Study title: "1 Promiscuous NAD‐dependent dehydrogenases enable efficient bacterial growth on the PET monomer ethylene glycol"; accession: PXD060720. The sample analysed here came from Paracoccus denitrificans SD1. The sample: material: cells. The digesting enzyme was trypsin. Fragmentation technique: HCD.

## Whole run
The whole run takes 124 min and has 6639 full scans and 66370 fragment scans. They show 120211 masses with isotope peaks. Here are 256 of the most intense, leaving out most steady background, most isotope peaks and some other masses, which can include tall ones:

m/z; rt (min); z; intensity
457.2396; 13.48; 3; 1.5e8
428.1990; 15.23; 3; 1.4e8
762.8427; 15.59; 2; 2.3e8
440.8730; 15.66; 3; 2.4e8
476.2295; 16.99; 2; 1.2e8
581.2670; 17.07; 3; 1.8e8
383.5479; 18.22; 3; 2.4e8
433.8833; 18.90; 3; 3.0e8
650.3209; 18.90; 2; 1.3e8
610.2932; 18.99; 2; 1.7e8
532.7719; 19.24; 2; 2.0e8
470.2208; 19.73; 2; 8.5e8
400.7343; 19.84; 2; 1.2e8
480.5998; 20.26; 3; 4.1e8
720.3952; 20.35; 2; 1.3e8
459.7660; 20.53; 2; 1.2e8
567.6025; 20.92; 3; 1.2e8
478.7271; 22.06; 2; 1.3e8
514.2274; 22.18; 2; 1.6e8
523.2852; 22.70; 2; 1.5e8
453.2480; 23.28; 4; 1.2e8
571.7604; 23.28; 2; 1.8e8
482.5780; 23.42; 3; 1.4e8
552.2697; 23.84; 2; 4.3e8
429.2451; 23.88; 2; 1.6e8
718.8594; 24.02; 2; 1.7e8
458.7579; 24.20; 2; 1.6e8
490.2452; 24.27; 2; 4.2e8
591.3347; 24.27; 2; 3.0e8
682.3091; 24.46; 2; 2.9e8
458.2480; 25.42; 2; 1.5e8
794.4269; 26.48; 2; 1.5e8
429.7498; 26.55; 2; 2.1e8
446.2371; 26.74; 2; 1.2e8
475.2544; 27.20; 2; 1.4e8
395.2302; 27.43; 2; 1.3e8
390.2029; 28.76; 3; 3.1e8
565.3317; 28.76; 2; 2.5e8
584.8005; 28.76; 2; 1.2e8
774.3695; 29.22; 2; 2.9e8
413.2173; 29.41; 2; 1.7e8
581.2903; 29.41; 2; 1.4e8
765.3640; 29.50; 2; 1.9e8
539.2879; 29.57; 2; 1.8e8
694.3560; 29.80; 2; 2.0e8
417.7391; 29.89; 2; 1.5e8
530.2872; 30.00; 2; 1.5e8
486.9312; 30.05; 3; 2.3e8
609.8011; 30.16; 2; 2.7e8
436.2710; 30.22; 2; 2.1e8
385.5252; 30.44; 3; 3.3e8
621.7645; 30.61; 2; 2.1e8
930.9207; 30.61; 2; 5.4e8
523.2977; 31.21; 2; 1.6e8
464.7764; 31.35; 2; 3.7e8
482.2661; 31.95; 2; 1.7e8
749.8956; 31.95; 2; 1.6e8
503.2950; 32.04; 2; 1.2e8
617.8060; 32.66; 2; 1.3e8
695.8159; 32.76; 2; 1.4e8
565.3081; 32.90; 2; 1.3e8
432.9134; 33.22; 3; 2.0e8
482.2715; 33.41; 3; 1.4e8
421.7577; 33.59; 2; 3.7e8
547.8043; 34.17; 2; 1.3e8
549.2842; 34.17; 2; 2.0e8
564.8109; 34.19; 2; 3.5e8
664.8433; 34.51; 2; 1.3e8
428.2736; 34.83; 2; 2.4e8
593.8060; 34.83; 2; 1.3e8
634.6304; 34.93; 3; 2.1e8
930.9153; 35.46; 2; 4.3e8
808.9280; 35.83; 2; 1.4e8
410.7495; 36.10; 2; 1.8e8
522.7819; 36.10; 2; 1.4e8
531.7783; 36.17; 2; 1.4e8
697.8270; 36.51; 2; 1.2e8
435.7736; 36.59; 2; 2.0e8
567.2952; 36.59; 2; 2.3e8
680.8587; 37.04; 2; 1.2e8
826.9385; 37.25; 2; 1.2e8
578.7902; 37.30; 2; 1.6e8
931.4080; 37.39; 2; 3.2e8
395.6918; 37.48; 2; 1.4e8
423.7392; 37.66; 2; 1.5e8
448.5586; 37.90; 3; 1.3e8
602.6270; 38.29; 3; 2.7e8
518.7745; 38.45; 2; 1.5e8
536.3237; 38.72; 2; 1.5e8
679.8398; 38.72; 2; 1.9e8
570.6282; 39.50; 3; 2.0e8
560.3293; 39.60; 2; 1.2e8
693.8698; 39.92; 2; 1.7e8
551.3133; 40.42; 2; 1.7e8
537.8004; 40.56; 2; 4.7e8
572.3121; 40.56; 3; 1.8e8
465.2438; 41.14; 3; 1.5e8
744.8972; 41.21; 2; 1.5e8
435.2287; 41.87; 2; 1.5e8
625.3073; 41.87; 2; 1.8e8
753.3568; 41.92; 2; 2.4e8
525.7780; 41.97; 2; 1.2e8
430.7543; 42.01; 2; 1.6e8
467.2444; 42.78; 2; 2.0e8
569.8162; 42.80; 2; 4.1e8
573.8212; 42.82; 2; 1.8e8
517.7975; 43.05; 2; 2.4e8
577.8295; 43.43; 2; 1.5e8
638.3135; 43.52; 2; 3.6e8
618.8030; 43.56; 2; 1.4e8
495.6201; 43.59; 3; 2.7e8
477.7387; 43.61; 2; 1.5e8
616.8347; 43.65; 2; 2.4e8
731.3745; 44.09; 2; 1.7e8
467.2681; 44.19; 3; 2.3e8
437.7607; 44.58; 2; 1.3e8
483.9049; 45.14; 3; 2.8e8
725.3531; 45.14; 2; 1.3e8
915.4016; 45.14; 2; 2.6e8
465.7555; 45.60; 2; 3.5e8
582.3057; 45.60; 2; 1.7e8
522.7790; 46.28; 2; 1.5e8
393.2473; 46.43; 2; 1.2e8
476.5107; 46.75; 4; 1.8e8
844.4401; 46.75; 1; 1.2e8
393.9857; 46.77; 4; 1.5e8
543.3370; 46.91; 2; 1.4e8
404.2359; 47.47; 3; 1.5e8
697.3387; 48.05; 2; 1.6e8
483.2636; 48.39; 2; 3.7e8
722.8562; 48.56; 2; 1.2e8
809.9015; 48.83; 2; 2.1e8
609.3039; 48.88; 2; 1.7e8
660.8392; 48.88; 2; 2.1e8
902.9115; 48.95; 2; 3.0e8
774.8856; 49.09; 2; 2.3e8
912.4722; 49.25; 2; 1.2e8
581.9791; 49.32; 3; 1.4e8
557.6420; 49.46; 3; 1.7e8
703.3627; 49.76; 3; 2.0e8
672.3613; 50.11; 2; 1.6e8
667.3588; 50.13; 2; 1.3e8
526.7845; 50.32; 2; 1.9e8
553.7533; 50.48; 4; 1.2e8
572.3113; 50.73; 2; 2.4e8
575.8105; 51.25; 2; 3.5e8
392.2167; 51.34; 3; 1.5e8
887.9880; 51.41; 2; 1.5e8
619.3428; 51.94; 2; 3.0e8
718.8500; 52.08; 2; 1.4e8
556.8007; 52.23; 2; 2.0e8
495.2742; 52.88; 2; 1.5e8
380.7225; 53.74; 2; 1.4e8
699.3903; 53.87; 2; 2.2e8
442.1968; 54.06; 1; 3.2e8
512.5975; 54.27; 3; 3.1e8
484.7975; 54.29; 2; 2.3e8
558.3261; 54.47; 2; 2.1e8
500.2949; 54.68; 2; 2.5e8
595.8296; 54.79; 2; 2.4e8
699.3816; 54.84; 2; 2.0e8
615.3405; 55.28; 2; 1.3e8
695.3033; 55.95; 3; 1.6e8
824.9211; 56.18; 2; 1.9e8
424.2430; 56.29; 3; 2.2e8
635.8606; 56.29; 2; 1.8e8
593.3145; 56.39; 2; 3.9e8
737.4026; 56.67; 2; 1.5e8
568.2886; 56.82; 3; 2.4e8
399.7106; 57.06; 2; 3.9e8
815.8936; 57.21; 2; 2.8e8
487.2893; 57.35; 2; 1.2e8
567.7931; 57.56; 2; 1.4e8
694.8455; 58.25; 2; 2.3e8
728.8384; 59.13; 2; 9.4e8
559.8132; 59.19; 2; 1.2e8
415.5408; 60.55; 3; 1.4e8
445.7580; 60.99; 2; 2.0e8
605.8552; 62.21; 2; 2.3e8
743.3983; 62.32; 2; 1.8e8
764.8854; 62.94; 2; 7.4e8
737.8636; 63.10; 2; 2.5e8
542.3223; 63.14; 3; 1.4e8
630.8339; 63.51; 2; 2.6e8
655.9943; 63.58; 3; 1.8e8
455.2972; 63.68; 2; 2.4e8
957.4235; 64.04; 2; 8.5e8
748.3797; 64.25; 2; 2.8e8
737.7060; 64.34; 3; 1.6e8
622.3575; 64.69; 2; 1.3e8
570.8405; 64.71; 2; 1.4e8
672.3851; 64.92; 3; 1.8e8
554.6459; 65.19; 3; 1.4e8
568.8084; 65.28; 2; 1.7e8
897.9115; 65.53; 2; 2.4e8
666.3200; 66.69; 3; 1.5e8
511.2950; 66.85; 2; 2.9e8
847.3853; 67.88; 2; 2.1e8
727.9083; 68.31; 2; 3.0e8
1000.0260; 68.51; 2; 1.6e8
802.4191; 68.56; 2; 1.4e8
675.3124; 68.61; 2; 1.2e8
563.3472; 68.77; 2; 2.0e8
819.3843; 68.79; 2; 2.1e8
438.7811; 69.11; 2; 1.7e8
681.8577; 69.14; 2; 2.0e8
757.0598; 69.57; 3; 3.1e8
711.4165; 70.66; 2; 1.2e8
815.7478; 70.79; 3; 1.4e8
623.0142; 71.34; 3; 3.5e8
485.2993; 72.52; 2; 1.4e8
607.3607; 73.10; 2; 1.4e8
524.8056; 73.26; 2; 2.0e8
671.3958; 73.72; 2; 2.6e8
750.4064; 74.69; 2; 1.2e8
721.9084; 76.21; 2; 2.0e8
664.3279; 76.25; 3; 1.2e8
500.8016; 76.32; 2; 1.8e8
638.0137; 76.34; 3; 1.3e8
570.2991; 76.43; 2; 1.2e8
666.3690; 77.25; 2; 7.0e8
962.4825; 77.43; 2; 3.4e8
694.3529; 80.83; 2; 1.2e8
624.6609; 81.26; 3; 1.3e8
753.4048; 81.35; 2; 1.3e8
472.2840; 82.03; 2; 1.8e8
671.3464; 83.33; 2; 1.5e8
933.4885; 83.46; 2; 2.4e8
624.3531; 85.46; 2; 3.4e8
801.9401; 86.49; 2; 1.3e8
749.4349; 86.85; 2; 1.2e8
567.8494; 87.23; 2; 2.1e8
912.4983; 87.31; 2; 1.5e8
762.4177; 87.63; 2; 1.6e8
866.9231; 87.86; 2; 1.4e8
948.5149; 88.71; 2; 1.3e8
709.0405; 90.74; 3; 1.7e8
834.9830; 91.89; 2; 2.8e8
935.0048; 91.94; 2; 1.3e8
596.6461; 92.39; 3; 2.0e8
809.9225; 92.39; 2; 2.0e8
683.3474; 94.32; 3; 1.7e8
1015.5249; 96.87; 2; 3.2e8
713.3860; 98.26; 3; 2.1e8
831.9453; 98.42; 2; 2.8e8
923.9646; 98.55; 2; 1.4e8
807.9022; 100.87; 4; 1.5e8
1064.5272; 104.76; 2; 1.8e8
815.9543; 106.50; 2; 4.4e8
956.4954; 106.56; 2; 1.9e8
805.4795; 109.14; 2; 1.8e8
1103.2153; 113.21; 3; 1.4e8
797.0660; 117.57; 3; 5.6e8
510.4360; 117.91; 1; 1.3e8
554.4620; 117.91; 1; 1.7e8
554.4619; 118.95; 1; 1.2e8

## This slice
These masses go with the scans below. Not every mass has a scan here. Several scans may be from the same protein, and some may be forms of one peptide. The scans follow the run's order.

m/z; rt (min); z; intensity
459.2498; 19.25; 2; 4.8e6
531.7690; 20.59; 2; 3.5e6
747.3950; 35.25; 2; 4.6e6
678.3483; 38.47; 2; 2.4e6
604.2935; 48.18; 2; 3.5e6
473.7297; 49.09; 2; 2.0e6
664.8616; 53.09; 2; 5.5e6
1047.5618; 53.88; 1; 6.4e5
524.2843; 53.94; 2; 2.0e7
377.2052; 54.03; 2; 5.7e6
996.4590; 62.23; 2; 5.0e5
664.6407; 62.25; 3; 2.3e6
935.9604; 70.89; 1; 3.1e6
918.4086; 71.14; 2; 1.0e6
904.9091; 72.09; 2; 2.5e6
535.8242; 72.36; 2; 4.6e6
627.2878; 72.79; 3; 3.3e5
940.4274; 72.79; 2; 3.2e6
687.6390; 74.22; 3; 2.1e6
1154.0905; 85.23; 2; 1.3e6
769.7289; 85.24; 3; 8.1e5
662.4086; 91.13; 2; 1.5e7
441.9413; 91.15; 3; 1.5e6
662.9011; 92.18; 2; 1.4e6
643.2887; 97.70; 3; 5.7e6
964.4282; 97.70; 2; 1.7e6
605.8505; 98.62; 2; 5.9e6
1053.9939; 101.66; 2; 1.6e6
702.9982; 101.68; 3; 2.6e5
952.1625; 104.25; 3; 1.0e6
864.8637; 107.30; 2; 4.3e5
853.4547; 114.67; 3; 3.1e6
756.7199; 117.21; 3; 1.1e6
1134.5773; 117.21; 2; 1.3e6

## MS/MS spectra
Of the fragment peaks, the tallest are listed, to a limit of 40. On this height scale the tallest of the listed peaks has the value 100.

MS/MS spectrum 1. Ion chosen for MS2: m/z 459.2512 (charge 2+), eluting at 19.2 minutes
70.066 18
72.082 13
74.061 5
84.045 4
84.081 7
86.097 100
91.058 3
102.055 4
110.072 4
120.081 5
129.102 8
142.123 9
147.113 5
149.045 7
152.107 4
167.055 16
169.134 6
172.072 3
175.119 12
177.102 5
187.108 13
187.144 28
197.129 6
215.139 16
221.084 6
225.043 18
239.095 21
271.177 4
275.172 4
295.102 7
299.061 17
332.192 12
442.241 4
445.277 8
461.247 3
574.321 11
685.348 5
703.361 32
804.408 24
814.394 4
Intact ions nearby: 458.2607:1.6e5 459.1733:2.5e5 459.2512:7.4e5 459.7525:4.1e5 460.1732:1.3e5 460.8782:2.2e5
Matches:
- LTEELGGAK (prob. 0.99)
Peak annotations:
74.06 imm T
84.05 imm E-H2O
84.08 imm K-NH3
86.10 imm L/I
102.06 imm E
129.10 y1-H2O
147.11 y1
187.14 a2
197.13 b2-H2O
215.14 b2
275.17 y3
332.19 y4
445.28 y5
574.32 y6
685.35 y7-H2O
703.36 y7
804.41 y8

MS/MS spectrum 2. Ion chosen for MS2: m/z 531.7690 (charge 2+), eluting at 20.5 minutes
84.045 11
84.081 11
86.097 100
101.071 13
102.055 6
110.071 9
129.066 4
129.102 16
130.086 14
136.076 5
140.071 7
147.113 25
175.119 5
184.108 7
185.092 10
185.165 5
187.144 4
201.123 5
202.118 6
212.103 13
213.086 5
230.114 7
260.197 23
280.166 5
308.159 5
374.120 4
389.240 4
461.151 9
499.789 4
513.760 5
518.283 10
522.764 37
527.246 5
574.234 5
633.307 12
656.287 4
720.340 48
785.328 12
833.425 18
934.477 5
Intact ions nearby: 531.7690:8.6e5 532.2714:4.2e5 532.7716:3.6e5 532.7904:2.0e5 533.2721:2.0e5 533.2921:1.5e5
Matches:
- QTISDEEIK (prob. 0.99)
Peak annotations:
84.05 imm E-H2O
84.08 imm K-NH3
86.10 imm L/I
101.07 a1
102.06 imm E
129.10 y1-H2O
130.09 y1-NH3
147.11 y1
201.12 internal IS
202.12 a2
212.10 b2-H2O
213.09 b2-NH3
230.11 b2
260.20 y2
374.12 internal DEE
389.24 y3
461.15 internal SDEE
518.28 y4
522.76 parent-H2O++
527.25 b5-H2O
633.31 y5
656.29 b6-H2O
720.34 y6
785.33 b7-H2O
833.43 y7
934.48 y8

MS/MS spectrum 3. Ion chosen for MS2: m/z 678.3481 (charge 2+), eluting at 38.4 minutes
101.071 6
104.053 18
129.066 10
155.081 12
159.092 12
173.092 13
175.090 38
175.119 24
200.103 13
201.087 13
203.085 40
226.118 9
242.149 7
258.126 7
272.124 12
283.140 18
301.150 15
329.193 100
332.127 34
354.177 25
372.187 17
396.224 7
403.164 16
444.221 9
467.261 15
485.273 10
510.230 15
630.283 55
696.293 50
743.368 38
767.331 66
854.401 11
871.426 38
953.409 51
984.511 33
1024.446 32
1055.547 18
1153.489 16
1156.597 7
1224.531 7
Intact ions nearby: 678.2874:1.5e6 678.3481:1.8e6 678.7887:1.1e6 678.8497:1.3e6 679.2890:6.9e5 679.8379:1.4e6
Matches:
- GAATALQLGEDPGR (prob. 0.99)
Peak annotations:
101.07 a2
129.07 b2
155.08 internal PG
173.09 internal AT
175.12 y1
200.10 b3
242.15 internal LQ
283.14 b4-H2O
301.15 b4
329.19 y3
354.18 b5-H2O
372.19 b5
444.22 y4
467.26 b6-H2O
485.27 b6
630.28 y6
743.37 y7
854.40 y8-NH3
871.43 y8
984.51 y9
1055.55 y10
1156.60 y11
Probable co-eluting peptide: MAEAWAGEYGDR, 2+, precursor 678.29. Ions: b2 203.09, b3 332.13, b4 403.16, y4 510.23, y6 696.29, y7 767.33, y8 953.41, y9 1024.45, y10 1153.49, y11 1224.53

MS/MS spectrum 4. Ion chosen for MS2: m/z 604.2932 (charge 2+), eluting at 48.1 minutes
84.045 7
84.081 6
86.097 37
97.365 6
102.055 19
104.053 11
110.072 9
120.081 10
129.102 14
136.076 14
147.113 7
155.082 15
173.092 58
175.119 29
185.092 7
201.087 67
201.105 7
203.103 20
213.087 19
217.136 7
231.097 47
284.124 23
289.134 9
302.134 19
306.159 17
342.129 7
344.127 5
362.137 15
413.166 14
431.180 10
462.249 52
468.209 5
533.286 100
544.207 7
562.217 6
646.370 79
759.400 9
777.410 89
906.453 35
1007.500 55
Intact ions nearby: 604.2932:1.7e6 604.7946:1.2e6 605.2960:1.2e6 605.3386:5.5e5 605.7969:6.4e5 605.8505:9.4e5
Matches:
- AETEMIAGVMR (prob. 0.99)
Peak annotations:
84.05 imm E-H2O
86.10 imm L/I
102.06 imm E
104.05 imm M
173.09 a2
175.12 y1
201.09 b2
203.10 internal ET-CO
213.09 internal ET-H2O
231.10 internal ET
284.12 b3-H2O
289.13 y2-NH3
302.13 b3
306.16 y2
344.13 internal TEM-H2O
362.14 internal TEM
413.17 b4-H2O
431.18 b4
462.25 y4
533.29 y5
544.21 b5-H2O
562.22 b5
646.37 y6
777.41 y7
906.45 y8
1007.50 y9

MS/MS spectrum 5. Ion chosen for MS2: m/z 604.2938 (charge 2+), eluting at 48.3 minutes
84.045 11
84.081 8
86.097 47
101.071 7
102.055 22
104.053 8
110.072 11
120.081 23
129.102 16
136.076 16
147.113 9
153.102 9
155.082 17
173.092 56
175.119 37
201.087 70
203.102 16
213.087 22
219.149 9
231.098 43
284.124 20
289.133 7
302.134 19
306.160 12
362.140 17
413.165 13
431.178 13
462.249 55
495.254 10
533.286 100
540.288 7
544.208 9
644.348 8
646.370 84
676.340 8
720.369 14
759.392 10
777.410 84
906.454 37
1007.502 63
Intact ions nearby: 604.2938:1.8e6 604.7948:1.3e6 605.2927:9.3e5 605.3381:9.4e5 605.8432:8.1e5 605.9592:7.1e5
Same precursor as scan 4 and at about the same time. Recurring here: that scan's y1, y2, y4, y5, y6, y7, y8 and y9.
Matches:
- AETEMIAGVMR (prob. 0.99)
Peak annotations:
84.05 imm E-H2O
86.10 imm L/I
102.06 imm E
104.05 imm M
173.09 a2
175.12 y1
201.09 b2
203.10 internal ET-CO
213.09 internal ET-H2O
231.10 internal ET
284.12 b3-H2O
289.13 y2-NH3
302.13 b3
306.16 y2
362.14 internal TEM
413.17 b4-H2O
431.18 b4
462.25 y4
495.25 y9-H2O++
533.29 y5
544.21 b5-H2O
646.37 y6
777.41 y7
906.45 y8
1007.50 y9

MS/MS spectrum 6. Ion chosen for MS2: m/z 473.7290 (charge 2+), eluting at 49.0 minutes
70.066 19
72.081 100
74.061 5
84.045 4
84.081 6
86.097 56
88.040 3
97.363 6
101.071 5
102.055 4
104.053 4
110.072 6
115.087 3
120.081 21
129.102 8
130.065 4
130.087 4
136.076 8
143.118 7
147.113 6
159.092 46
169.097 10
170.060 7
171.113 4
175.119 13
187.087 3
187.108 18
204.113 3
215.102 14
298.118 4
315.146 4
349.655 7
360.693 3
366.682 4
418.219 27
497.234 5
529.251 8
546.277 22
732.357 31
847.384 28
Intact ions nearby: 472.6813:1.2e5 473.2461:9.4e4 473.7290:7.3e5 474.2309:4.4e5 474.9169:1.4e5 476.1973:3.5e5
Matches:
- VDWQGWR (prob. 0.99)
Peak annotations:
72.08 imm V
84.05 imm Q-NH3
88.04 imm D
101.07 imm Q
159.09 imm W
175.12 y1
187.11 a2
215.10 b2
315.15 internal WQ
366.68 y5++
418.22 y3
529.25 y4-NH3
546.28 y4
732.36 y5
847.38 y6

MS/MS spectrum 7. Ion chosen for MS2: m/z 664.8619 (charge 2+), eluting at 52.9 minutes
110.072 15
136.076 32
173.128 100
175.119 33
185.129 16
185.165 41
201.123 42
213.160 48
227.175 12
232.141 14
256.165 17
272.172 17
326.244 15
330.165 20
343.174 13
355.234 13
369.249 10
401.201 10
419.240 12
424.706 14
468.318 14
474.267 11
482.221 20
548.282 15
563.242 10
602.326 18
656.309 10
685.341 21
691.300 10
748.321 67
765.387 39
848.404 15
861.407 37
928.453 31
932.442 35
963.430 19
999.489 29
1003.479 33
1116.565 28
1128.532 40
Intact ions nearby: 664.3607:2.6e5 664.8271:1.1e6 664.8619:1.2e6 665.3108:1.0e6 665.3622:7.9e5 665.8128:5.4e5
Matches:
- LVLAALGQSGEDR (prob. 0.99)
Peak annotations:
175.12 y1
185.17 a2
213.16 b2
256.17 internal LAA
326.24 b3
355.23 internal VLAA
369.25 internal LAAL
468.32 b5
563.24 y5
691.30 y6
748.32 y7
861.41 y8
932.44 y9
1003.48 y10
1116.57 y11

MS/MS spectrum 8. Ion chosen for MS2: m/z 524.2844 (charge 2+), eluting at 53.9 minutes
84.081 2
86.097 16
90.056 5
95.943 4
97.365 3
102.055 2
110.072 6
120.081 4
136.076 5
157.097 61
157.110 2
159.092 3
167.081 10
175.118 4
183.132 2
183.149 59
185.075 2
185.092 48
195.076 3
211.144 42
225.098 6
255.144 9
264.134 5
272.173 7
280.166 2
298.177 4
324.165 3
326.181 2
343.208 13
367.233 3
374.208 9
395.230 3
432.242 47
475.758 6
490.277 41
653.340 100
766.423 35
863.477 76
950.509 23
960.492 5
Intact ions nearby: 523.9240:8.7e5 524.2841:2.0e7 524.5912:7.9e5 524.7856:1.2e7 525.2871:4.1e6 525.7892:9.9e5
Matches:
- PSPLYFAPR (prob. 0.99)
Peak annotations:
86.10 imm L/I
120.08 imm F
136.08 imm Y
157.10 a2
157.11 y1-H2O
167.08 b2-H2O
175.12 y1
183.15 internal PL-CO
185.09 b2
211.14 internal PL
255.14 y2-NH3
264.13 b3-H2O
272.17 y2
280.17 internal SPL-H2O
298.18 internal SPL
326.18 y3-NH3
343.21 y3
367.23 a4
374.21 internal PLY
395.23 b4
432.24 y7++
475.76 y8++
490.28 y4
653.34 y5
766.42 y6
863.48 y7
950.51 y8

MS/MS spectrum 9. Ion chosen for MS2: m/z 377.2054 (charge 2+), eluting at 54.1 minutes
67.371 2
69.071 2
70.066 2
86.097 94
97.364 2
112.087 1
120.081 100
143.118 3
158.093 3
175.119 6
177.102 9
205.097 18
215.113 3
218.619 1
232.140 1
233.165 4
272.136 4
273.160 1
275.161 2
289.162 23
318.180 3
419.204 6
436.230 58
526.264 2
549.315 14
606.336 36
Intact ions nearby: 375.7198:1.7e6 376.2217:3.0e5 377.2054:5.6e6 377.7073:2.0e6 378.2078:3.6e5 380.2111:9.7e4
Matches:
- FGIFGGR (prob. 0.99)
Peak annotations:
86.10 imm L/I
112.09 imm R-NH3
120.08 imm F
158.09 y1-NH3
175.12 y1
177.10 a2
205.10 b2
215.11 y2-NH3
218.62 y4++
232.14 y2
272.14 y3-NH3
275.16 y5++
289.16 y3
318.18 b3
419.20 y4-NH3
436.23 y4
549.32 y5
606.34 y6

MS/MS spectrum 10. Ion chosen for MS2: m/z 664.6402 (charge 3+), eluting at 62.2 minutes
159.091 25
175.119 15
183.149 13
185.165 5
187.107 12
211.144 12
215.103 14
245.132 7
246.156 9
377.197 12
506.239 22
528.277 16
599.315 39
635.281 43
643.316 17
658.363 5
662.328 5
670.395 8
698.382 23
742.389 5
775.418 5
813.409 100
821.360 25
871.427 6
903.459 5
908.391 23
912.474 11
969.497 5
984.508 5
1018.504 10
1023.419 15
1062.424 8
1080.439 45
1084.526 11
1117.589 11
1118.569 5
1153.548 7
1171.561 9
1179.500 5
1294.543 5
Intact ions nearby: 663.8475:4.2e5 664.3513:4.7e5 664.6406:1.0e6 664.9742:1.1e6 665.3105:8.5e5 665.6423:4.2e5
Matches:
- REIEAVDVGDSWEEMAR (prob. 0.99)
Peak annotations:
159.09 imm W
175.12 y1
187.11 internal VD-CO
215.10 internal VD
246.16 y2
377.20 y3
506.24 y4
528.28 b4
599.32 b5
635.28 y5
698.38 b6
813.41 b7
821.36 y6
908.39 y7
912.47 b8
969.50 b9
1023.42 y8
1062.42 y9-H2O
1080.44 y9
1084.53 b10
1153.55 b11-H2O
1171.56 b11
1179.50 y10
1294.54 y11

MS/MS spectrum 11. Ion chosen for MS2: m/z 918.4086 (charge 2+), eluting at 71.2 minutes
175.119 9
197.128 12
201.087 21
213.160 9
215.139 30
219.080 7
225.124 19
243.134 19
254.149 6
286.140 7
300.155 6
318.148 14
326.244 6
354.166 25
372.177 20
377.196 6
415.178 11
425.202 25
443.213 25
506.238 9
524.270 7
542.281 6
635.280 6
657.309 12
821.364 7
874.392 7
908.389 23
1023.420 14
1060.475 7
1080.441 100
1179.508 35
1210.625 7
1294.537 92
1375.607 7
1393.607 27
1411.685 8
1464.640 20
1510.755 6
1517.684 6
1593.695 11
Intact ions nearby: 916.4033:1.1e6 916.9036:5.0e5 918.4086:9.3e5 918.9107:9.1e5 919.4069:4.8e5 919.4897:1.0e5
Relative to scan 10, this peptide measures about 156.10 Da lighter. Recurring here: that scan's y4, y5, y6, y7, y8, y9, y10 and y11. Moved by the same mass: that scan's b4 to 372.18 (b3 here), b5 to 443.21 (b4 here), b6 to 542.28 (b5 here), b7 to 657.31 (b6 here).
Matches:
- EIEAVDVGDSWEEMAR (prob. 0.99)
Peak annotations:
175.12 y1
201.09 internal EA
215.14 a2
225.12 b2-H2O
243.13 b2
286.14 internal AVD
300.16 internal EAV
354.17 b3-H2O
372.18 b3
377.20 y3
425.20 b4-H2O
443.21 b4
506.24 y4
524.27 b5-H2O
542.28 b5
635.28 y5
657.31 b6
821.36 y6
908.39 y7
1023.42 y8
1080.44 y9
1179.51 y10
1294.54 y11
1393.61 y12
1464.64 y13
1593.70 y14

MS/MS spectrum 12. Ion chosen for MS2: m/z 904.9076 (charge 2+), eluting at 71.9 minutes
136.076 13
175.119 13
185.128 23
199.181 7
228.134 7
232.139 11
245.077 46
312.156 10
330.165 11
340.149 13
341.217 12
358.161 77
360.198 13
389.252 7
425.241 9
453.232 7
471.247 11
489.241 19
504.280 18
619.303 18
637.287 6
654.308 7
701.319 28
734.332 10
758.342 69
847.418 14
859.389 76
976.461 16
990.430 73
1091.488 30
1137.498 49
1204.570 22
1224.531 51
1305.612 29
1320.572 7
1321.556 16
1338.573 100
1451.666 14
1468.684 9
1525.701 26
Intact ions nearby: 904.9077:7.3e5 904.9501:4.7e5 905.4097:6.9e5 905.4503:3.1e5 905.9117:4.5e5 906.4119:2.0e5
Matches:
- EDLINSFMTGPDEQGR (prob. 0.99)
Peak annotations:
175.12 y1
228.13 internal IN
232.14 y2
245.08 b2
330.17 a3
340.15 b3-H2O
341.22 internal LIN
358.16 b3
360.20 y3
453.23 b4-H2O
471.25 b4
489.24 y4
654.31 b6-H2O
701.32 y6
758.34 y7
859.39 y8
990.43 y9
1137.50 y10
1224.53 y11
1320.57 b12
1321.56 y12-NH3
1338.57 y12
1451.67 y13

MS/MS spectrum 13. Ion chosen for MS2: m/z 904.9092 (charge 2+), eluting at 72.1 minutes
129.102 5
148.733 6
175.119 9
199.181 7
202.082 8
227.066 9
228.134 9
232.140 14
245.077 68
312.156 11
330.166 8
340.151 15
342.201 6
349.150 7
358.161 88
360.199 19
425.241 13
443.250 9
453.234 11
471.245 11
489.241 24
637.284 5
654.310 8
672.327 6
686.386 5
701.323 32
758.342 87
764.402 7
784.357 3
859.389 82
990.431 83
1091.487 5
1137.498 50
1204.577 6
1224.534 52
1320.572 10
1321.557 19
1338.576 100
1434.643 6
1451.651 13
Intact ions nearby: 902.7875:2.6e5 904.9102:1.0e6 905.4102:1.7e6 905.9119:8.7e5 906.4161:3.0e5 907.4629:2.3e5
The same precursor as scan 12 and at about the same time. Recurring here: scan 12's y6, y7, y8, y9, y10, y11, y12 and y13.
Matches:
- EDLINSFMTGPDEQGR (prob. 0.99)
Peak annotations:
175.12 y1
202.08 internal NS
227.07 b2-H2O
228.13 internal IN
232.14 y2
245.08 b2
330.17 a3
340.15 b3-H2O
342.20 internal DLI
349.15 internal NSF
358.16 b3
360.20 y3
443.25 a4
453.23 b4-H2O
471.25 b4
489.24 y4
654.31 b6-H2O
701.32 y6
758.34 y7
859.39 y8
990.43 y9
1137.50 y10
1224.53 y11
1320.57 b12
1321.56 y12-NH3
1338.58 y12
1434.64 y13-NH3
1451.65 y13

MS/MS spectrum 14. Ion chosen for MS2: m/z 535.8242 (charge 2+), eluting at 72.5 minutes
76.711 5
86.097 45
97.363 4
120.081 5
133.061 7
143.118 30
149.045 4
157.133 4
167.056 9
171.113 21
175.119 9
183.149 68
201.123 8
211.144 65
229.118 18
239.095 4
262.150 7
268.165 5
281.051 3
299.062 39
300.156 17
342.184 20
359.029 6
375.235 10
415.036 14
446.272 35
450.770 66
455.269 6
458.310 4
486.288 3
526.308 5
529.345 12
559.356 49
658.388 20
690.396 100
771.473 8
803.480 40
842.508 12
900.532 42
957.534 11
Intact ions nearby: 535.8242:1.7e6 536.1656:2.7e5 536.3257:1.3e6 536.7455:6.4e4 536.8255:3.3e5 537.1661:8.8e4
Matches:
- VAPLMLAISR (prob. 0.99)
Peak annotations:
86.10 imm L/I
143.12 a2
171.11 b2
175.12 y1
183.15 internal PL-CO
201.12 internal IS
211.14 internal PL
262.15 y2
268.17 b3
342.18 internal PLM
375.24 y3
446.27 y4
450.77 y8++
455.27 internal PLML
486.29 y9++
526.31 internal PLMLA
559.36 y5
690.40 y6
803.48 y7
900.53 y8

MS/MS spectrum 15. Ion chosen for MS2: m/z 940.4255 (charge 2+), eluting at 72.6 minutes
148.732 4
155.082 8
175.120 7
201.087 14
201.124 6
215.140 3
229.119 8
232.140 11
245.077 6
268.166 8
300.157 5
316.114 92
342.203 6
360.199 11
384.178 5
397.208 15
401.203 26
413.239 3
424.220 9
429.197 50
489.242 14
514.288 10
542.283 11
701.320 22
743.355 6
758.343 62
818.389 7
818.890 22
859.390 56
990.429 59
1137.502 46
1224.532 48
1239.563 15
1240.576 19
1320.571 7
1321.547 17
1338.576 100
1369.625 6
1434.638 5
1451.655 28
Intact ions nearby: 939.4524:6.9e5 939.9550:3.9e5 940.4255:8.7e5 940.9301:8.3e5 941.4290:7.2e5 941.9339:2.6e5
Against scan 13, this peptide measures about 71.03 Da heavier. Shared peaks include scan 13's y6, y7, y8, y9, y10, y11, y12 and y13. Moved by the same mass: scan 13's b2 to 316.11 (b3 here), b3 to 429.20 (b4 here), b4 to 542.28 (b5 here).
Matches:
- AEDLINSFMTGPDEQGR (prob. 0.99)
Peak annotations:
155.08 internal GP
175.12 y1
201.09 b2
201.12 internal DL-CO
229.12 internal DL
232.14 y2
245.08 internal ED
316.11 b3
342.20 internal DLI
360.20 y3
401.20 a4
429.20 b4
489.24 y4
514.29 a5
542.28 b5
701.32 y6
743.36 b7
758.34 y7
859.39 y8
990.43 y9
1137.50 y10
1224.53 y11
1320.57 y12-H2O
1321.55 y12-NH3
1338.58 y12
1434.64 y13-NH3
1451.66 y13

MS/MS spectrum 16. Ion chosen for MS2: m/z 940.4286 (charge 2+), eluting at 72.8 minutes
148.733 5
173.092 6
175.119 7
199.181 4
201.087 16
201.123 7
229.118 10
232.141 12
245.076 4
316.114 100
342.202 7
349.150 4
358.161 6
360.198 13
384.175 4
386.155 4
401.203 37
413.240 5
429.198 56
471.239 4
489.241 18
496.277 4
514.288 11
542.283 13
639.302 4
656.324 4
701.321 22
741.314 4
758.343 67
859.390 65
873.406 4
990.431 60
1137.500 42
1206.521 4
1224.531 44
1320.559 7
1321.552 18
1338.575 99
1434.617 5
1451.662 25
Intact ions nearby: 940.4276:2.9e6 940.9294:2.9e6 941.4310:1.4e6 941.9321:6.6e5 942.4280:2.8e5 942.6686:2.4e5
The same precursor as scan 15 and at about the same time. Shared peaks include scan 15's y6, y7, y8, y9, y10, y11, y12 and y13.
Matches:
- AEDLINSFMTGPDEQGR (prob. 0.99)
Peak annotations:
173.09 a2
175.12 y1
201.09 b2
201.12 internal DL-CO
229.12 internal DL
232.14 y2
245.08 internal ED
316.11 b3
342.20 internal DLI
349.15 internal NSF
358.16 internal EDL
360.20 y3
401.20 a4
429.20 b4
489.24 y4
514.29 a5
542.28 b5
639.30 b6-NH3
656.32 b6
701.32 y6
741.31 y7-NH3
758.34 y7
859.39 y8
873.41 b8-NH3
990.43 y9
1137.50 y10
1206.52 y11-H2O
1224.53 y11
1320.56 y12-H2O
1321.55 y12-NH3
1338.58 y12
1451.66 y13

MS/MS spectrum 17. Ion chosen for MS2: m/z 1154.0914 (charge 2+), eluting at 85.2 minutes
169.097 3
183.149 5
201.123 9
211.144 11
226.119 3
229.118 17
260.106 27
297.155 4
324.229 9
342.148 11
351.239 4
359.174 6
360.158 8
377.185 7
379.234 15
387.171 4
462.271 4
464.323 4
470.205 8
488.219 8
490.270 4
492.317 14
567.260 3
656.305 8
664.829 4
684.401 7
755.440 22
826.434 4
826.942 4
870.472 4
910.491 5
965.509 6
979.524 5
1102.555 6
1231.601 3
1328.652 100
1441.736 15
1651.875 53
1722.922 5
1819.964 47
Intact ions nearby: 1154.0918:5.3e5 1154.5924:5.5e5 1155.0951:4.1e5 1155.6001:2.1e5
Matches:
- EVMQPAPIIPETMDAPEVIAR (prob. 0.99)
Peak annotations:
169.10 internal PA
183.15 internal PI-CO
201.12 a2
211.14 internal PI
226.12 internal QP
229.12 b2
260.11 internal MQ
297.16 internal QPA
324.23 internal PII
342.15 b3-H2O
359.17 internal VMQ
360.16 b3
379.23 internal PAPI
470.21 b4-H2O
488.22 b4
492.32 internal PAPII
567.26 b5-H2O
656.31 b6
664.83 y12++
684.40 y6
755.44 y7
826.43 y15++
826.94 y15++ 13C
870.47 y8
910.49 y17++
965.51 y18-H2O++
979.52 b9
1102.56 y10
1231.60 y11
1328.65 y12
1441.74 y13
1651.88 y15
1722.92 y16
1819.96 y17

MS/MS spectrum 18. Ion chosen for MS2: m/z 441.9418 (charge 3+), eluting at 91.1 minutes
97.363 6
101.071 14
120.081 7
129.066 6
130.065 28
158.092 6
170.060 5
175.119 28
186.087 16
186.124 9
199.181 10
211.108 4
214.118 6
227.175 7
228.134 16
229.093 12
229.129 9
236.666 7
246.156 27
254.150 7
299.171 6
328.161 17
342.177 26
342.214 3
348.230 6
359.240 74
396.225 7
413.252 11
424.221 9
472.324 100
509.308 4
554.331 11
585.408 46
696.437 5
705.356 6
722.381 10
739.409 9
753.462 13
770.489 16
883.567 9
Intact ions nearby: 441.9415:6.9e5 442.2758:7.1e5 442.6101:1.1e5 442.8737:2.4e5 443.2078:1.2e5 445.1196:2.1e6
Matches:
- INNVLGQILLAR (prob. 0.99)
Peak annotations:
101.07 imm Q
158.09 y1-NH3
175.12 y1
186.09 internal GQ
186.12 internal NV-CO
199.18 internal IL-CO
211.11 b2-NH3
214.12 internal NV
227.18 internal IL
228.13 b2
229.09 internal NN
229.13 y2-NH3
236.67 y4++
246.16 y2
299.17 internal LGQ
328.16 internal NNV
342.18 b3
342.21 y3-NH3
359.24 y3
424.22 b4-NH3
472.32 y4
554.33 b5
585.41 y5
696.44 y6-NH3
722.38 b7-NH3
739.41 b7
753.46 y7-NH3
770.49 y7
883.57 y8

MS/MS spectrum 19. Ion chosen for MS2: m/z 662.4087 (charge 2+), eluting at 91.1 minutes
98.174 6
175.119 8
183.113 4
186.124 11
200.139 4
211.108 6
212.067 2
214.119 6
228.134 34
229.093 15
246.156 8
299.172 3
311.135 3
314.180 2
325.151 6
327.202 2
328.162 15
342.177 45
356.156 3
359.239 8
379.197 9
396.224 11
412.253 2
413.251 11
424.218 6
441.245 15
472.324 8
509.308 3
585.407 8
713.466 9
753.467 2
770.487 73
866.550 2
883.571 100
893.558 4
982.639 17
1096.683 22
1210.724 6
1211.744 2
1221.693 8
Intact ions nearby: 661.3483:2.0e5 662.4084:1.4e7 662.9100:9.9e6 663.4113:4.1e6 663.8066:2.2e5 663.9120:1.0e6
The same neutral mass as scan 18, at another charge and at about the same time. The peaks in common include that scan's b3, y1, y2, y3, y4, y5, y7 and y8.
Matches:
- INNVLGQILLAR (prob. 0.99)
Peak annotations:
175.12 y1
186.12 internal NV-CO
200.14 a2
211.11 b2-NH3
214.12 internal NV
228.13 b2
229.09 internal NN
246.16 y2
299.17 internal LGQ
314.18 a3
325.15 b3-NH3
327.20 internal NVL
328.16 internal NNV
342.18 b3
359.24 y3
412.25 internal LGQI
413.25 a4
424.22 b4-NH3
441.25 b4
472.32 y4
585.41 y5
713.47 y6
753.47 y7-NH3
770.49 y7
866.55 y8-NH3
883.57 y8
982.64 y9
1096.68 y10
1210.72 y11

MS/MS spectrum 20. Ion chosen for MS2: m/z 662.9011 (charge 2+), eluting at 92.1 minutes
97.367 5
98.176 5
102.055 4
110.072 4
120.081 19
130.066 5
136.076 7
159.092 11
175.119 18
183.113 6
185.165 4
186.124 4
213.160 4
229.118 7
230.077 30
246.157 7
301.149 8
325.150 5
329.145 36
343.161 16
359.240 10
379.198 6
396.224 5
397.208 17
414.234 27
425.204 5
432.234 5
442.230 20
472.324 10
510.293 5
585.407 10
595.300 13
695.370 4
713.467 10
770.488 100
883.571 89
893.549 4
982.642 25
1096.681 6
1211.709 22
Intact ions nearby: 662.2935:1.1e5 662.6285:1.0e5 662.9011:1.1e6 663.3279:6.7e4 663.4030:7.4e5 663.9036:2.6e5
Compared with scan 18, the neutral mass is about 0.98 Da heavier. Recurring here: scan 18's y1, y2, y3, y4, y5, y7 and y8. Shifted by that mass: that scan's b2 to 229.12, b3 to 343.16.
Matches:
- IN(deam)NVLGQILLAR (prob. 0.99)
Peak annotations:
175.12 y1
185.17 internal VL-CO
213.16 internal VL
229.12 b2
230.08 internal N(deam)N
246.16 y2
325.15 b3-H2O
329.15 internal N(deam)NV
343.16 b3
359.24 y3
414.23 a4
425.20 b4-NH3
442.23 b4
472.32 y4
585.41 y5
713.47 y6
770.49 y7
883.57 y8
982.64 y9
1096.68 y10
1211.71 y11

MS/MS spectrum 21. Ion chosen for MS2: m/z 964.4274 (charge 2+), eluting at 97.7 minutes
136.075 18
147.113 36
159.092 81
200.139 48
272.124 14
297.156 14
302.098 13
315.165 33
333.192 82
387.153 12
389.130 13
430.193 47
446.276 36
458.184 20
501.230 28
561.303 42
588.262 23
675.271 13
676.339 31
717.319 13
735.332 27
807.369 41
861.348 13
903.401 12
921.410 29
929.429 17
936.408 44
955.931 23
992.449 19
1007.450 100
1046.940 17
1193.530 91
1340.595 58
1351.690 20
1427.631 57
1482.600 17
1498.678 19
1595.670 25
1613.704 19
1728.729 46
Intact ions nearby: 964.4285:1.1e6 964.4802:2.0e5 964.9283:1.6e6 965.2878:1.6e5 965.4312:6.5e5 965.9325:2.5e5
Matches:
- AKDDASFWAEMDDLWK (prob. 0.99)
Peak annotations:
147.11 y1
159.09 imm W
200.14 b2
297.16 b3-H2O
302.10 internal DDA
315.17 b3
333.19 y2
389.13 internal DDAS
430.19 b4
446.28 y3
501.23 b5
561.30 y4
588.26 b6
675.27 b12-H2O++
717.32 b7-H2O
735.33 b7
807.37 y6
903.40 b8-H2O
921.41 b8
936.41 y7
992.45 b9
1007.45 y8
1193.53 y9
1340.60 y10
1427.63 y11
1498.68 y12
1595.67 b14
1613.70 y13
1728.73 y14

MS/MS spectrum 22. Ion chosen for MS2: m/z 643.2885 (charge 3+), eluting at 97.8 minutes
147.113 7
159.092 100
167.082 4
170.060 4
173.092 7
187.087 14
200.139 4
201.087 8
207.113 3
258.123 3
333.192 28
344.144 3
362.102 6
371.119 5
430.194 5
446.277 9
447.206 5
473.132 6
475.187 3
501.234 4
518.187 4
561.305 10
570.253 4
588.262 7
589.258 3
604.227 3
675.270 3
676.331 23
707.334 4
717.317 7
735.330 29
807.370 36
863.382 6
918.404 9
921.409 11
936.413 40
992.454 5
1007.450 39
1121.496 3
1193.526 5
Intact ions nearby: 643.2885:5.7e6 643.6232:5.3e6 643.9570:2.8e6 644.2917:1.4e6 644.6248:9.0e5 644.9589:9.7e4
The same neutral mass as scan 21, at another charge and at about the same time. Recurring here: scan 21's y1, y2, y3, y4, y6, y7, y8 and y9.
Matches:
- AKDDASFWAEMDDLWK (prob. 0.99)
Peak annotations:
147.11 y1
159.09 imm W
173.09 internal AE-CO
200.14 b2
201.09 internal AE
258.12 internal WA
333.19 y2
344.14 internal DDL
362.10 internal MDD
430.19 b4
446.28 y3
475.19 internal MDDL
501.23 b5
561.31 y4
570.25 b6-H2O
588.26 b6
675.27 b12-H2O++
676.33 y5
707.33 a7
717.32 b7-H2O
735.33 b7
807.37 y6
918.40 y7-H2O
921.41 b8
936.41 y7
992.45 b9
1007.45 y8
1121.50 b10
1193.53 y9

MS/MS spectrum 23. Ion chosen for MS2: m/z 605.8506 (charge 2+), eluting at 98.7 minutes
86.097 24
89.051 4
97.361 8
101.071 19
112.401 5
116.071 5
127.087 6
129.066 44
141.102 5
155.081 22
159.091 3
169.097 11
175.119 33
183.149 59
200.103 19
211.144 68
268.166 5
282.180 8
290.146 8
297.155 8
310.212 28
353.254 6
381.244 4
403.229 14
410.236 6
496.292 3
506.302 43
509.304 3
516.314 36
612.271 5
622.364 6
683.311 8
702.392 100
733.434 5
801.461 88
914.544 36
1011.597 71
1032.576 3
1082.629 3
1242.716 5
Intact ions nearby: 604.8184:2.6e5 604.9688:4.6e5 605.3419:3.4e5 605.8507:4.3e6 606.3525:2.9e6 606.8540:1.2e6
Matches:
- GAAPLVWLLDR (prob. 0.99)
Peak annotations:
86.10 imm L/I
101.07 a2
129.07 b2
141.10 internal AP-CO
159.09 imm W
169.10 internal AP
175.12 y1
183.15 internal PL-CO
200.10 b3
211.14 internal PL
282.18 internal APL
290.15 y2
297.16 b4
310.21 internal PLV
403.23 y3
410.24 b5
496.29 internal PLVW
506.30 y8++
509.30 b6
516.31 y4
702.39 y5
801.46 y6
914.54 y7
1011.60 y8
1082.63 y9

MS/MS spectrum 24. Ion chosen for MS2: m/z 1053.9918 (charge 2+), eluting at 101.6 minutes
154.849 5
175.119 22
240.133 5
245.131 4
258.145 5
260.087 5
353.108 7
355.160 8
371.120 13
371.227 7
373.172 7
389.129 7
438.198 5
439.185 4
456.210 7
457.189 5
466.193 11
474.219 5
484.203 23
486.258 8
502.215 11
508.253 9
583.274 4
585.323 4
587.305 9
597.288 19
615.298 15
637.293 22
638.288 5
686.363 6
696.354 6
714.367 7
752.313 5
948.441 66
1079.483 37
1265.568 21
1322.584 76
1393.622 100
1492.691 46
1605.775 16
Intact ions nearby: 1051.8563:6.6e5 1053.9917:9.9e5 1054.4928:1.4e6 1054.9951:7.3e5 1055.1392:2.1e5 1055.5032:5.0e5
Matches:
- EDGSLLVAGWMPVDEFADR (prob. 0.99)
Peak annotations:
175.12 y1
240.13 internal GSL-H2O
258.15 internal GSL
260.09 internal DGS
371.12 b4-H2O
371.23 internal GSLL
373.17 internal DGSL
389.13 b4
474.22 a5
484.20 b5-H2O
502.22 b5
508.25 y4
587.31 a6
597.29 b6-H2O
615.30 b6
637.29 y5
696.35 b7-H2O
714.37 b7
948.44 y8
1079.48 y9
1265.57 y10
1322.58 y11
1393.62 y12
1492.69 y13
1605.78 y14

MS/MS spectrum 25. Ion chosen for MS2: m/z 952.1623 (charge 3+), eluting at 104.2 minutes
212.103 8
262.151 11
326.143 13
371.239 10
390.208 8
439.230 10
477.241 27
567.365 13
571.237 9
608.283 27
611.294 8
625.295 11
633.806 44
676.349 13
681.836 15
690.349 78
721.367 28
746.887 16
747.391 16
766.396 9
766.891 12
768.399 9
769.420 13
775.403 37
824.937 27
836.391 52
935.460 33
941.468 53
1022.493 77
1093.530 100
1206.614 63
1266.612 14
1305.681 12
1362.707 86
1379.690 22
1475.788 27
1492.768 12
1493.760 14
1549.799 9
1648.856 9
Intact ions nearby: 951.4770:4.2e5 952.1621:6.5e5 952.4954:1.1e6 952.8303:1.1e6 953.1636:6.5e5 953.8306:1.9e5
Matches:
- TRLPVSDGDPNNLIGVIASVDLMSQSR (prob. 0.99)
Peak annotations:
212.10 internal PN
262.15 y2
326.14 internal PNN
371.24 b3
390.21 y3
439.23 internal PNNL
477.24 y4
567.37 b5
571.24 internal PVSDGD
608.28 y5
625.30 b12-NH3++
633.81 b12++
681.84 b13-NH3++
690.35 b13++
721.37 y6
746.89 b14++
747.39 b14++ 13C
766.40 b15-H2O++
766.89 b15-NH3++
769.42 b7
775.40 b15++
824.94 b16++
836.39 y7
935.46 y8
941.47 b9
1022.49 y9
1093.53 y10
1206.61 y11
1266.61 b12
1305.68 y12
1362.71 y13
1379.69 b13
1475.79 y14
1492.77 b14
1493.76 b14 13C
1549.80 b15
1648.86 b16

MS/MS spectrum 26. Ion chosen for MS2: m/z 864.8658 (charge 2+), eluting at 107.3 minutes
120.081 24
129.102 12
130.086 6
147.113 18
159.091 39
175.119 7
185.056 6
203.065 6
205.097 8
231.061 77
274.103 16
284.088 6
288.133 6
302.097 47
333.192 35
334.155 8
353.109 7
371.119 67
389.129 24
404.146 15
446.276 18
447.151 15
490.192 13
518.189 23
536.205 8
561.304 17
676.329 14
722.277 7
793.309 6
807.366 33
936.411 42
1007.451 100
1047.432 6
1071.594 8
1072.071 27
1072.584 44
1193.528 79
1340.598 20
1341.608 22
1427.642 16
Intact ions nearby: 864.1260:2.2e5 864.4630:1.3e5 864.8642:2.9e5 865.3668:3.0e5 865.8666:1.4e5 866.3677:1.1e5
Relative to scan 21, this peptide measures about 199.12 Da lighter. The peaks in common include that scan's y2, y3, y4, y6, y7, y8, y9 and y10. Shifted by that mass: scan 21's b6 to 389.13 (b4 here), b8 to 722.28 (b6 here), b9 to 793.31 (b7 here).
Matches:
- DDASFWAEMDDLWK (prob. 0.99)
Peak annotations:
120.08 imm F
129.10 y1-H2O
130.09 y1-NH3
147.11 y1
159.09 imm W
203.07 a2
231.06 b2
274.10 a3
284.09 b3-H2O
302.10 b3
333.19 y2
334.16 internal FW
371.12 b4-H2O
389.13 b4
446.28 y3
447.15 internal AEMD
518.19 b5-H2O
561.30 y4
676.33 y5
722.28 b6
793.31 b7
807.37 y6
936.41 y7
1007.45 y8
1193.53 y9
1340.60 y10
1341.61 y10 13C

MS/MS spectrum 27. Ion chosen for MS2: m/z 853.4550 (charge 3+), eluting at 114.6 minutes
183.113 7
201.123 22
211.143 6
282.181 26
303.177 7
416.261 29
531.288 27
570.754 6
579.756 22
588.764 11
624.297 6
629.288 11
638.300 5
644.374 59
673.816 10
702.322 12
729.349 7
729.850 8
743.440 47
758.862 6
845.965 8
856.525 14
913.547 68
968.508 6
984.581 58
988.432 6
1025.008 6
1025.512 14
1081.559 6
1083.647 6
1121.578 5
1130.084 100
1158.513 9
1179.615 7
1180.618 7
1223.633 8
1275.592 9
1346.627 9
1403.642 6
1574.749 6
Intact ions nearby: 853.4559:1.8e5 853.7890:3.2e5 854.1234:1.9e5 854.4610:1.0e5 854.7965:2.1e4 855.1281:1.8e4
Matches:
- LSVPLDEDRDFSTVAGLVLDLAGR (prob. 0.99)
Peak annotations:
183.11 b2-H2O
201.12 b2
211.14 internal PL
282.18 b3-H2O
303.18 y3
416.26 y4
531.29 y5
644.37 y6
729.35 b13-H2O++
729.85 b13-H2O++ 13C
743.44 y7
856.53 y8
913.55 y9
984.58 y10
1025.01 y19++
1025.51 y19++ 13C
1081.56 y20++
1083.65 y11
1121.58 y21-NH3++
1130.08 y21++
1179.62 y22++

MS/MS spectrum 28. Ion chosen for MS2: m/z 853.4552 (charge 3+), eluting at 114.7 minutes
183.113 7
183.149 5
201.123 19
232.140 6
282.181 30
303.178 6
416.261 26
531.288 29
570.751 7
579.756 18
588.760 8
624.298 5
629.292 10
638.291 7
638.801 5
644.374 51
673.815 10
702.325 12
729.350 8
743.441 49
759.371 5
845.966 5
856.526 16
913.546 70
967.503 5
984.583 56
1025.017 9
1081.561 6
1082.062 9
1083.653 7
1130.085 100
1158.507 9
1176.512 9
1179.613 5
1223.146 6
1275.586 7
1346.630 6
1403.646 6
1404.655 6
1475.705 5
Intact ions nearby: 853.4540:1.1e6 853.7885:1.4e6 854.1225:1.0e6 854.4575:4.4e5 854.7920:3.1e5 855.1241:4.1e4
The same precursor as scan 27 and at about the same time. The peaks in common include that scan's y8, y9, y10, y11, y19++, y20++, y21++ and y22++.
Matches:
- LSVPLDEDRDFSTVAGLVLDLAGR (prob. 0.99)
Peak annotations:
183.11 b2-H2O
201.12 b2
232.14 y2
282.18 b3-H2O
303.18 y3
416.26 y4
531.29 y5
644.37 y6
729.35 b13-H2O++
743.44 y7
856.53 y8
913.55 y9
967.50 y18++
984.58 y10
1025.02 y19++
1081.56 y20++
1082.06 y20++ 13C
1083.65 y11
1130.09 y21++
1179.61 y22++
1223.15 y23++
1475.71 b13

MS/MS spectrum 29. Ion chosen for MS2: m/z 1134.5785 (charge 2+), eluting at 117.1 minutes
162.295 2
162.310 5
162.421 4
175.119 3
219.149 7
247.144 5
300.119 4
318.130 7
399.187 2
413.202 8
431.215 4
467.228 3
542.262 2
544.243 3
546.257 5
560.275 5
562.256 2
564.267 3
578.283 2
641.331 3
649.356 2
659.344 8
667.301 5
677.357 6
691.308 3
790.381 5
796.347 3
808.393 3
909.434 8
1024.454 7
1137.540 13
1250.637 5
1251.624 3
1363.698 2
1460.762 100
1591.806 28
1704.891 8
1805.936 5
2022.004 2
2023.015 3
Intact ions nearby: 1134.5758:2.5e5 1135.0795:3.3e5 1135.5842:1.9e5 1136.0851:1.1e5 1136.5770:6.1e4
Matches:
- FVSETLMPLILDLEAEYER (prob. 0.99)
Peak annotations:
175.12 y1
219.15 a2
247.14 b2
300.12 internal SET-H2O
318.13 internal SET
431.22 internal SETL
467.23 y3
546.26 b5-H2O
560.28 y9-H2O++
564.27 b5
649.36 a6
659.34 b6-H2O
667.30 y5
677.36 b6
790.38 b7-H2O
796.35 y6
808.39 b7
909.43 y7
1024.45 y8
1137.54 y9
1250.64 y10
1363.70 y11
1460.76 y12
1591.81 y13
1704.89 y14
1805.94 y15
2022.00 y17
2023.02 y17 13C

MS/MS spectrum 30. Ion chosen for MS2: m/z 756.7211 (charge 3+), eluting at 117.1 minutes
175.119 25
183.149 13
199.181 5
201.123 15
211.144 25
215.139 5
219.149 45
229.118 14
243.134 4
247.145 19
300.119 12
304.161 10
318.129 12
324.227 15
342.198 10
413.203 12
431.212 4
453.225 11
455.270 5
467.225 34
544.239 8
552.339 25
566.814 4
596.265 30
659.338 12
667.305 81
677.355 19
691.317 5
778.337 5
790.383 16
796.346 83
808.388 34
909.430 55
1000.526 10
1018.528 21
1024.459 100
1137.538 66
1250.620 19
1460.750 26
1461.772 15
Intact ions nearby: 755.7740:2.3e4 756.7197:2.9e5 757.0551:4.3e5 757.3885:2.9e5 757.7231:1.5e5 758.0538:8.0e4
Same neutral mass as scan 29, in a different charge state and at about the same time. Shared peaks include scan 29's y3, y5, y6, y7, y8, y9, y10 and y12.
Matches:
- FVSETLMPLILDLEAEYER (prob. 0.99)
Peak annotations:
175.12 y1
183.15 internal PL-CO
201.12 internal LD-CO
211.14 internal PL
215.14 internal TL
219.15 a2
229.12 internal LD
243.13 internal LE
247.15 b2
300.12 internal SET-H2O
304.16 y2
318.13 internal SET
324.23 internal PLI
431.21 internal SETL
455.27 internal LMPL
467.23 y3
552.34 internal PLILD
596.27 y4
659.34 b6-H2O
667.31 y5
677.36 b6
778.34 y6-H2O
790.38 b7-H2O
796.35 y6
808.39 b7
909.43 y7
1000.53 b9-H2O
1018.53 b9
1024.46 y8
1137.54 y9
1250.62 y10
1460.75 y12

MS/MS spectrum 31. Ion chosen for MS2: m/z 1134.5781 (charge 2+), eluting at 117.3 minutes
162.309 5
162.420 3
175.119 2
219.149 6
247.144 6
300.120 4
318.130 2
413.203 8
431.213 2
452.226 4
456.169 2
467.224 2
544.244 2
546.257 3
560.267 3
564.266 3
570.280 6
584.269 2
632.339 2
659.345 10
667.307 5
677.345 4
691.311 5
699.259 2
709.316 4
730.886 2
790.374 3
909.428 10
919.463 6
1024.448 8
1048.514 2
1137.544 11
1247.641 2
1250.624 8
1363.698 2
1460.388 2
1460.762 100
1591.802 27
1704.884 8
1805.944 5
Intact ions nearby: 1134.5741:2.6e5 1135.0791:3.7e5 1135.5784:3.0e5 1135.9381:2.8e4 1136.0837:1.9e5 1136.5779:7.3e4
The same neutral mass as scan 30, at another charge and at about the same time. Shared peaks include scan 30's y1, y3, y5, y7, y8, y9, y10 and y12.
Matches:
- FVSETLMPLILDLEAEYER (prob. 0.99)
Peak annotations:
175.12 y1
219.15 a2
247.14 b2
300.12 internal SET-H2O
318.13 internal SET
431.21 internal SETL
467.22 y3
546.26 b5-H2O
560.27 y9-H2O++
564.27 b5
659.35 b6-H2O
667.31 y5
677.35 b6
730.89 y12++
790.37 b7-H2O
909.43 y7
1024.45 y8
1137.54 y9
1250.62 y10
1363.70 y11
1460.76 y12
1591.80 y13
1704.88 y14
1805.94 y15

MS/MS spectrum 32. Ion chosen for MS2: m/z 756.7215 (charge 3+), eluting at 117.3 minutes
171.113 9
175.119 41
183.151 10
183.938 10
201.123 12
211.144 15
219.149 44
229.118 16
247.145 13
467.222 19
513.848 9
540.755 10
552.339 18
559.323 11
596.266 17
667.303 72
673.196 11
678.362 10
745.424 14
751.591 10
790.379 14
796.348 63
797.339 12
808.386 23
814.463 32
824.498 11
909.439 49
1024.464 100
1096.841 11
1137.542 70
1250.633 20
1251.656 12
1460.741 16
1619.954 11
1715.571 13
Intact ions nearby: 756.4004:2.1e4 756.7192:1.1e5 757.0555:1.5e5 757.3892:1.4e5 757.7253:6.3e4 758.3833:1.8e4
Same neutral mass as scan 29, in a different charge state and at about the same time. Recurring here: that scan's y3, y5, y6, y7, y8, y9, y10 and y12.
Matches:
- FVSETLMPLILDLEAEYER (prob. 0.99)
Peak annotations:
175.12 y1
183.15 internal PL-CO
201.12 internal LD-CO
211.14 internal PL
219.15 a2
229.12 internal LD
247.15 b2
467.22 y3
552.34 internal PLILD
596.27 y4
667.30 y5
790.38 b7-H2O
796.35 y6
808.39 b7
909.44 y7
1024.46 y8
1137.54 y9
1250.63 y10
1460.74 y12

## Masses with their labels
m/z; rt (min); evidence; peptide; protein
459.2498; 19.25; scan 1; LTEELGGAK; trpB
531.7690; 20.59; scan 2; QTISDEEIK; HlyC/CorC family transporter (A1AZZ1)
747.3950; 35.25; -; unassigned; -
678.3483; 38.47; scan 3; GAATALQLGEDPGR; HlyC/CorC family transporter (A1AZZ1)
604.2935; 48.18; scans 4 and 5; AETEMIAGVMR; HlyC/CorC family transporter (A1AZZ1)
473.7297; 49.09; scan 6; VDWQGWR; HlyC/CorC family transporter (A1AZZ1)
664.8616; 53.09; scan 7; LVLAALGQSGEDR; HlyC/CorC family transporter (A1AZZ1)
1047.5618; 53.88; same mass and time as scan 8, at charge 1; PSPLYFAPR; trpB
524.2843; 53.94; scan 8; PSPLYFAPR; trpB
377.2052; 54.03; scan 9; FGIFGGR; trpB
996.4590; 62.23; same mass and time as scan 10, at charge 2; REIEAVDVGDSWEEMAR; HlyC/CorC family transporter (A1AZZ1)
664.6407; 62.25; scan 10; REIEAVDVGDSWEEMAR; HlyC/CorC family transporter (A1AZZ1)
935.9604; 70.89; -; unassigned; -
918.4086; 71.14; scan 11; EIEAVDVGDSWEEMAR; HlyC/CorC family transporter (A1AZZ1)
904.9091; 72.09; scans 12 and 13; EDLINSFMTGPDEQGR; trpB
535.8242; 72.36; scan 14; VAPLMLAISR; HlyC/CorC family transporter (A1AZZ1)
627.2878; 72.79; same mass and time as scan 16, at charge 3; AEDLINSFMTGPDEQGR; trpB
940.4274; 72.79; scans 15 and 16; AEDLINSFMTGPDEQGR; trpB
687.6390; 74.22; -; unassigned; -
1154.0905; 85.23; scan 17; EVMQPAPIIPETMDAPEVIAR; HlyC/CorC family transporter (A1AZZ1)
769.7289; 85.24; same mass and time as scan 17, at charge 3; EVMQPAPIIPETMDAPEVIAR; HlyC/CorC family transporter (A1AZZ1)
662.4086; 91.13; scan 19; INNVLGQILLAR; trpB
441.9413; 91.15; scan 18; INNVLGQILLAR; trpB
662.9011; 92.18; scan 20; IN(deam)NVLGQILLAR; trpB
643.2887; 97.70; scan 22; AKDDASFWAEMDDLWK; trpB
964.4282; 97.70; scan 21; AKDDASFWAEMDDLWK; trpB
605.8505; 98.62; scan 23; GAAPLVWLLDR; HlyC/CorC family transporter (A1AZZ1)
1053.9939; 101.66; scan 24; EDGSLLVAGWMPVDEFADR; HlyC/CorC family transporter (A1AZZ1)
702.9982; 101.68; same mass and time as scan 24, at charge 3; EDGSLLVAGWMPVDEFADR; HlyC/CorC family transporter (A1AZZ1)
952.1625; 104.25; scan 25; TRLPVSDGDPNNLIGVIASVDLMSQSR; HlyC/CorC family transporter (A1AZZ1)
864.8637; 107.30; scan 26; DDASFWAEMDDLWK; trpB
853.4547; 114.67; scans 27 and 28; LSVPLDEDRDFSTVAGLVLDLAGR; HlyC/CorC family transporter (A1AZZ1)
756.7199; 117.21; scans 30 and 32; FVSETLMPLILDLEAEYER; trpB
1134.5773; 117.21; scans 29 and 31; FVSETLMPLILDLEAEYER; trpB

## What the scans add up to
- Scans 1, 8, 9, 12, 13, 15, 16, 18, 19, 20, 21, 22, 26, 29, 30, 31 and 32: 9 peptides of Tryptophan synthase beta chain (trpB, A1B8L3). These scans cover residues 2-60, 66-83 and 99-110 of its 410 residues.
- Scans 2, 3, 4, 5, 6, 7, 10, 11, 14, 17, 23, 24, 25, 27 and 28: 13 peptides of HlyC/CorC family transporter (Pden_0723, A1AZZ1). These scans cover residues 43-56, 137-157, 161-182, 197-207, 221-237, 245-271, 279-299, 348-390 and 398-404 of its 425 residues.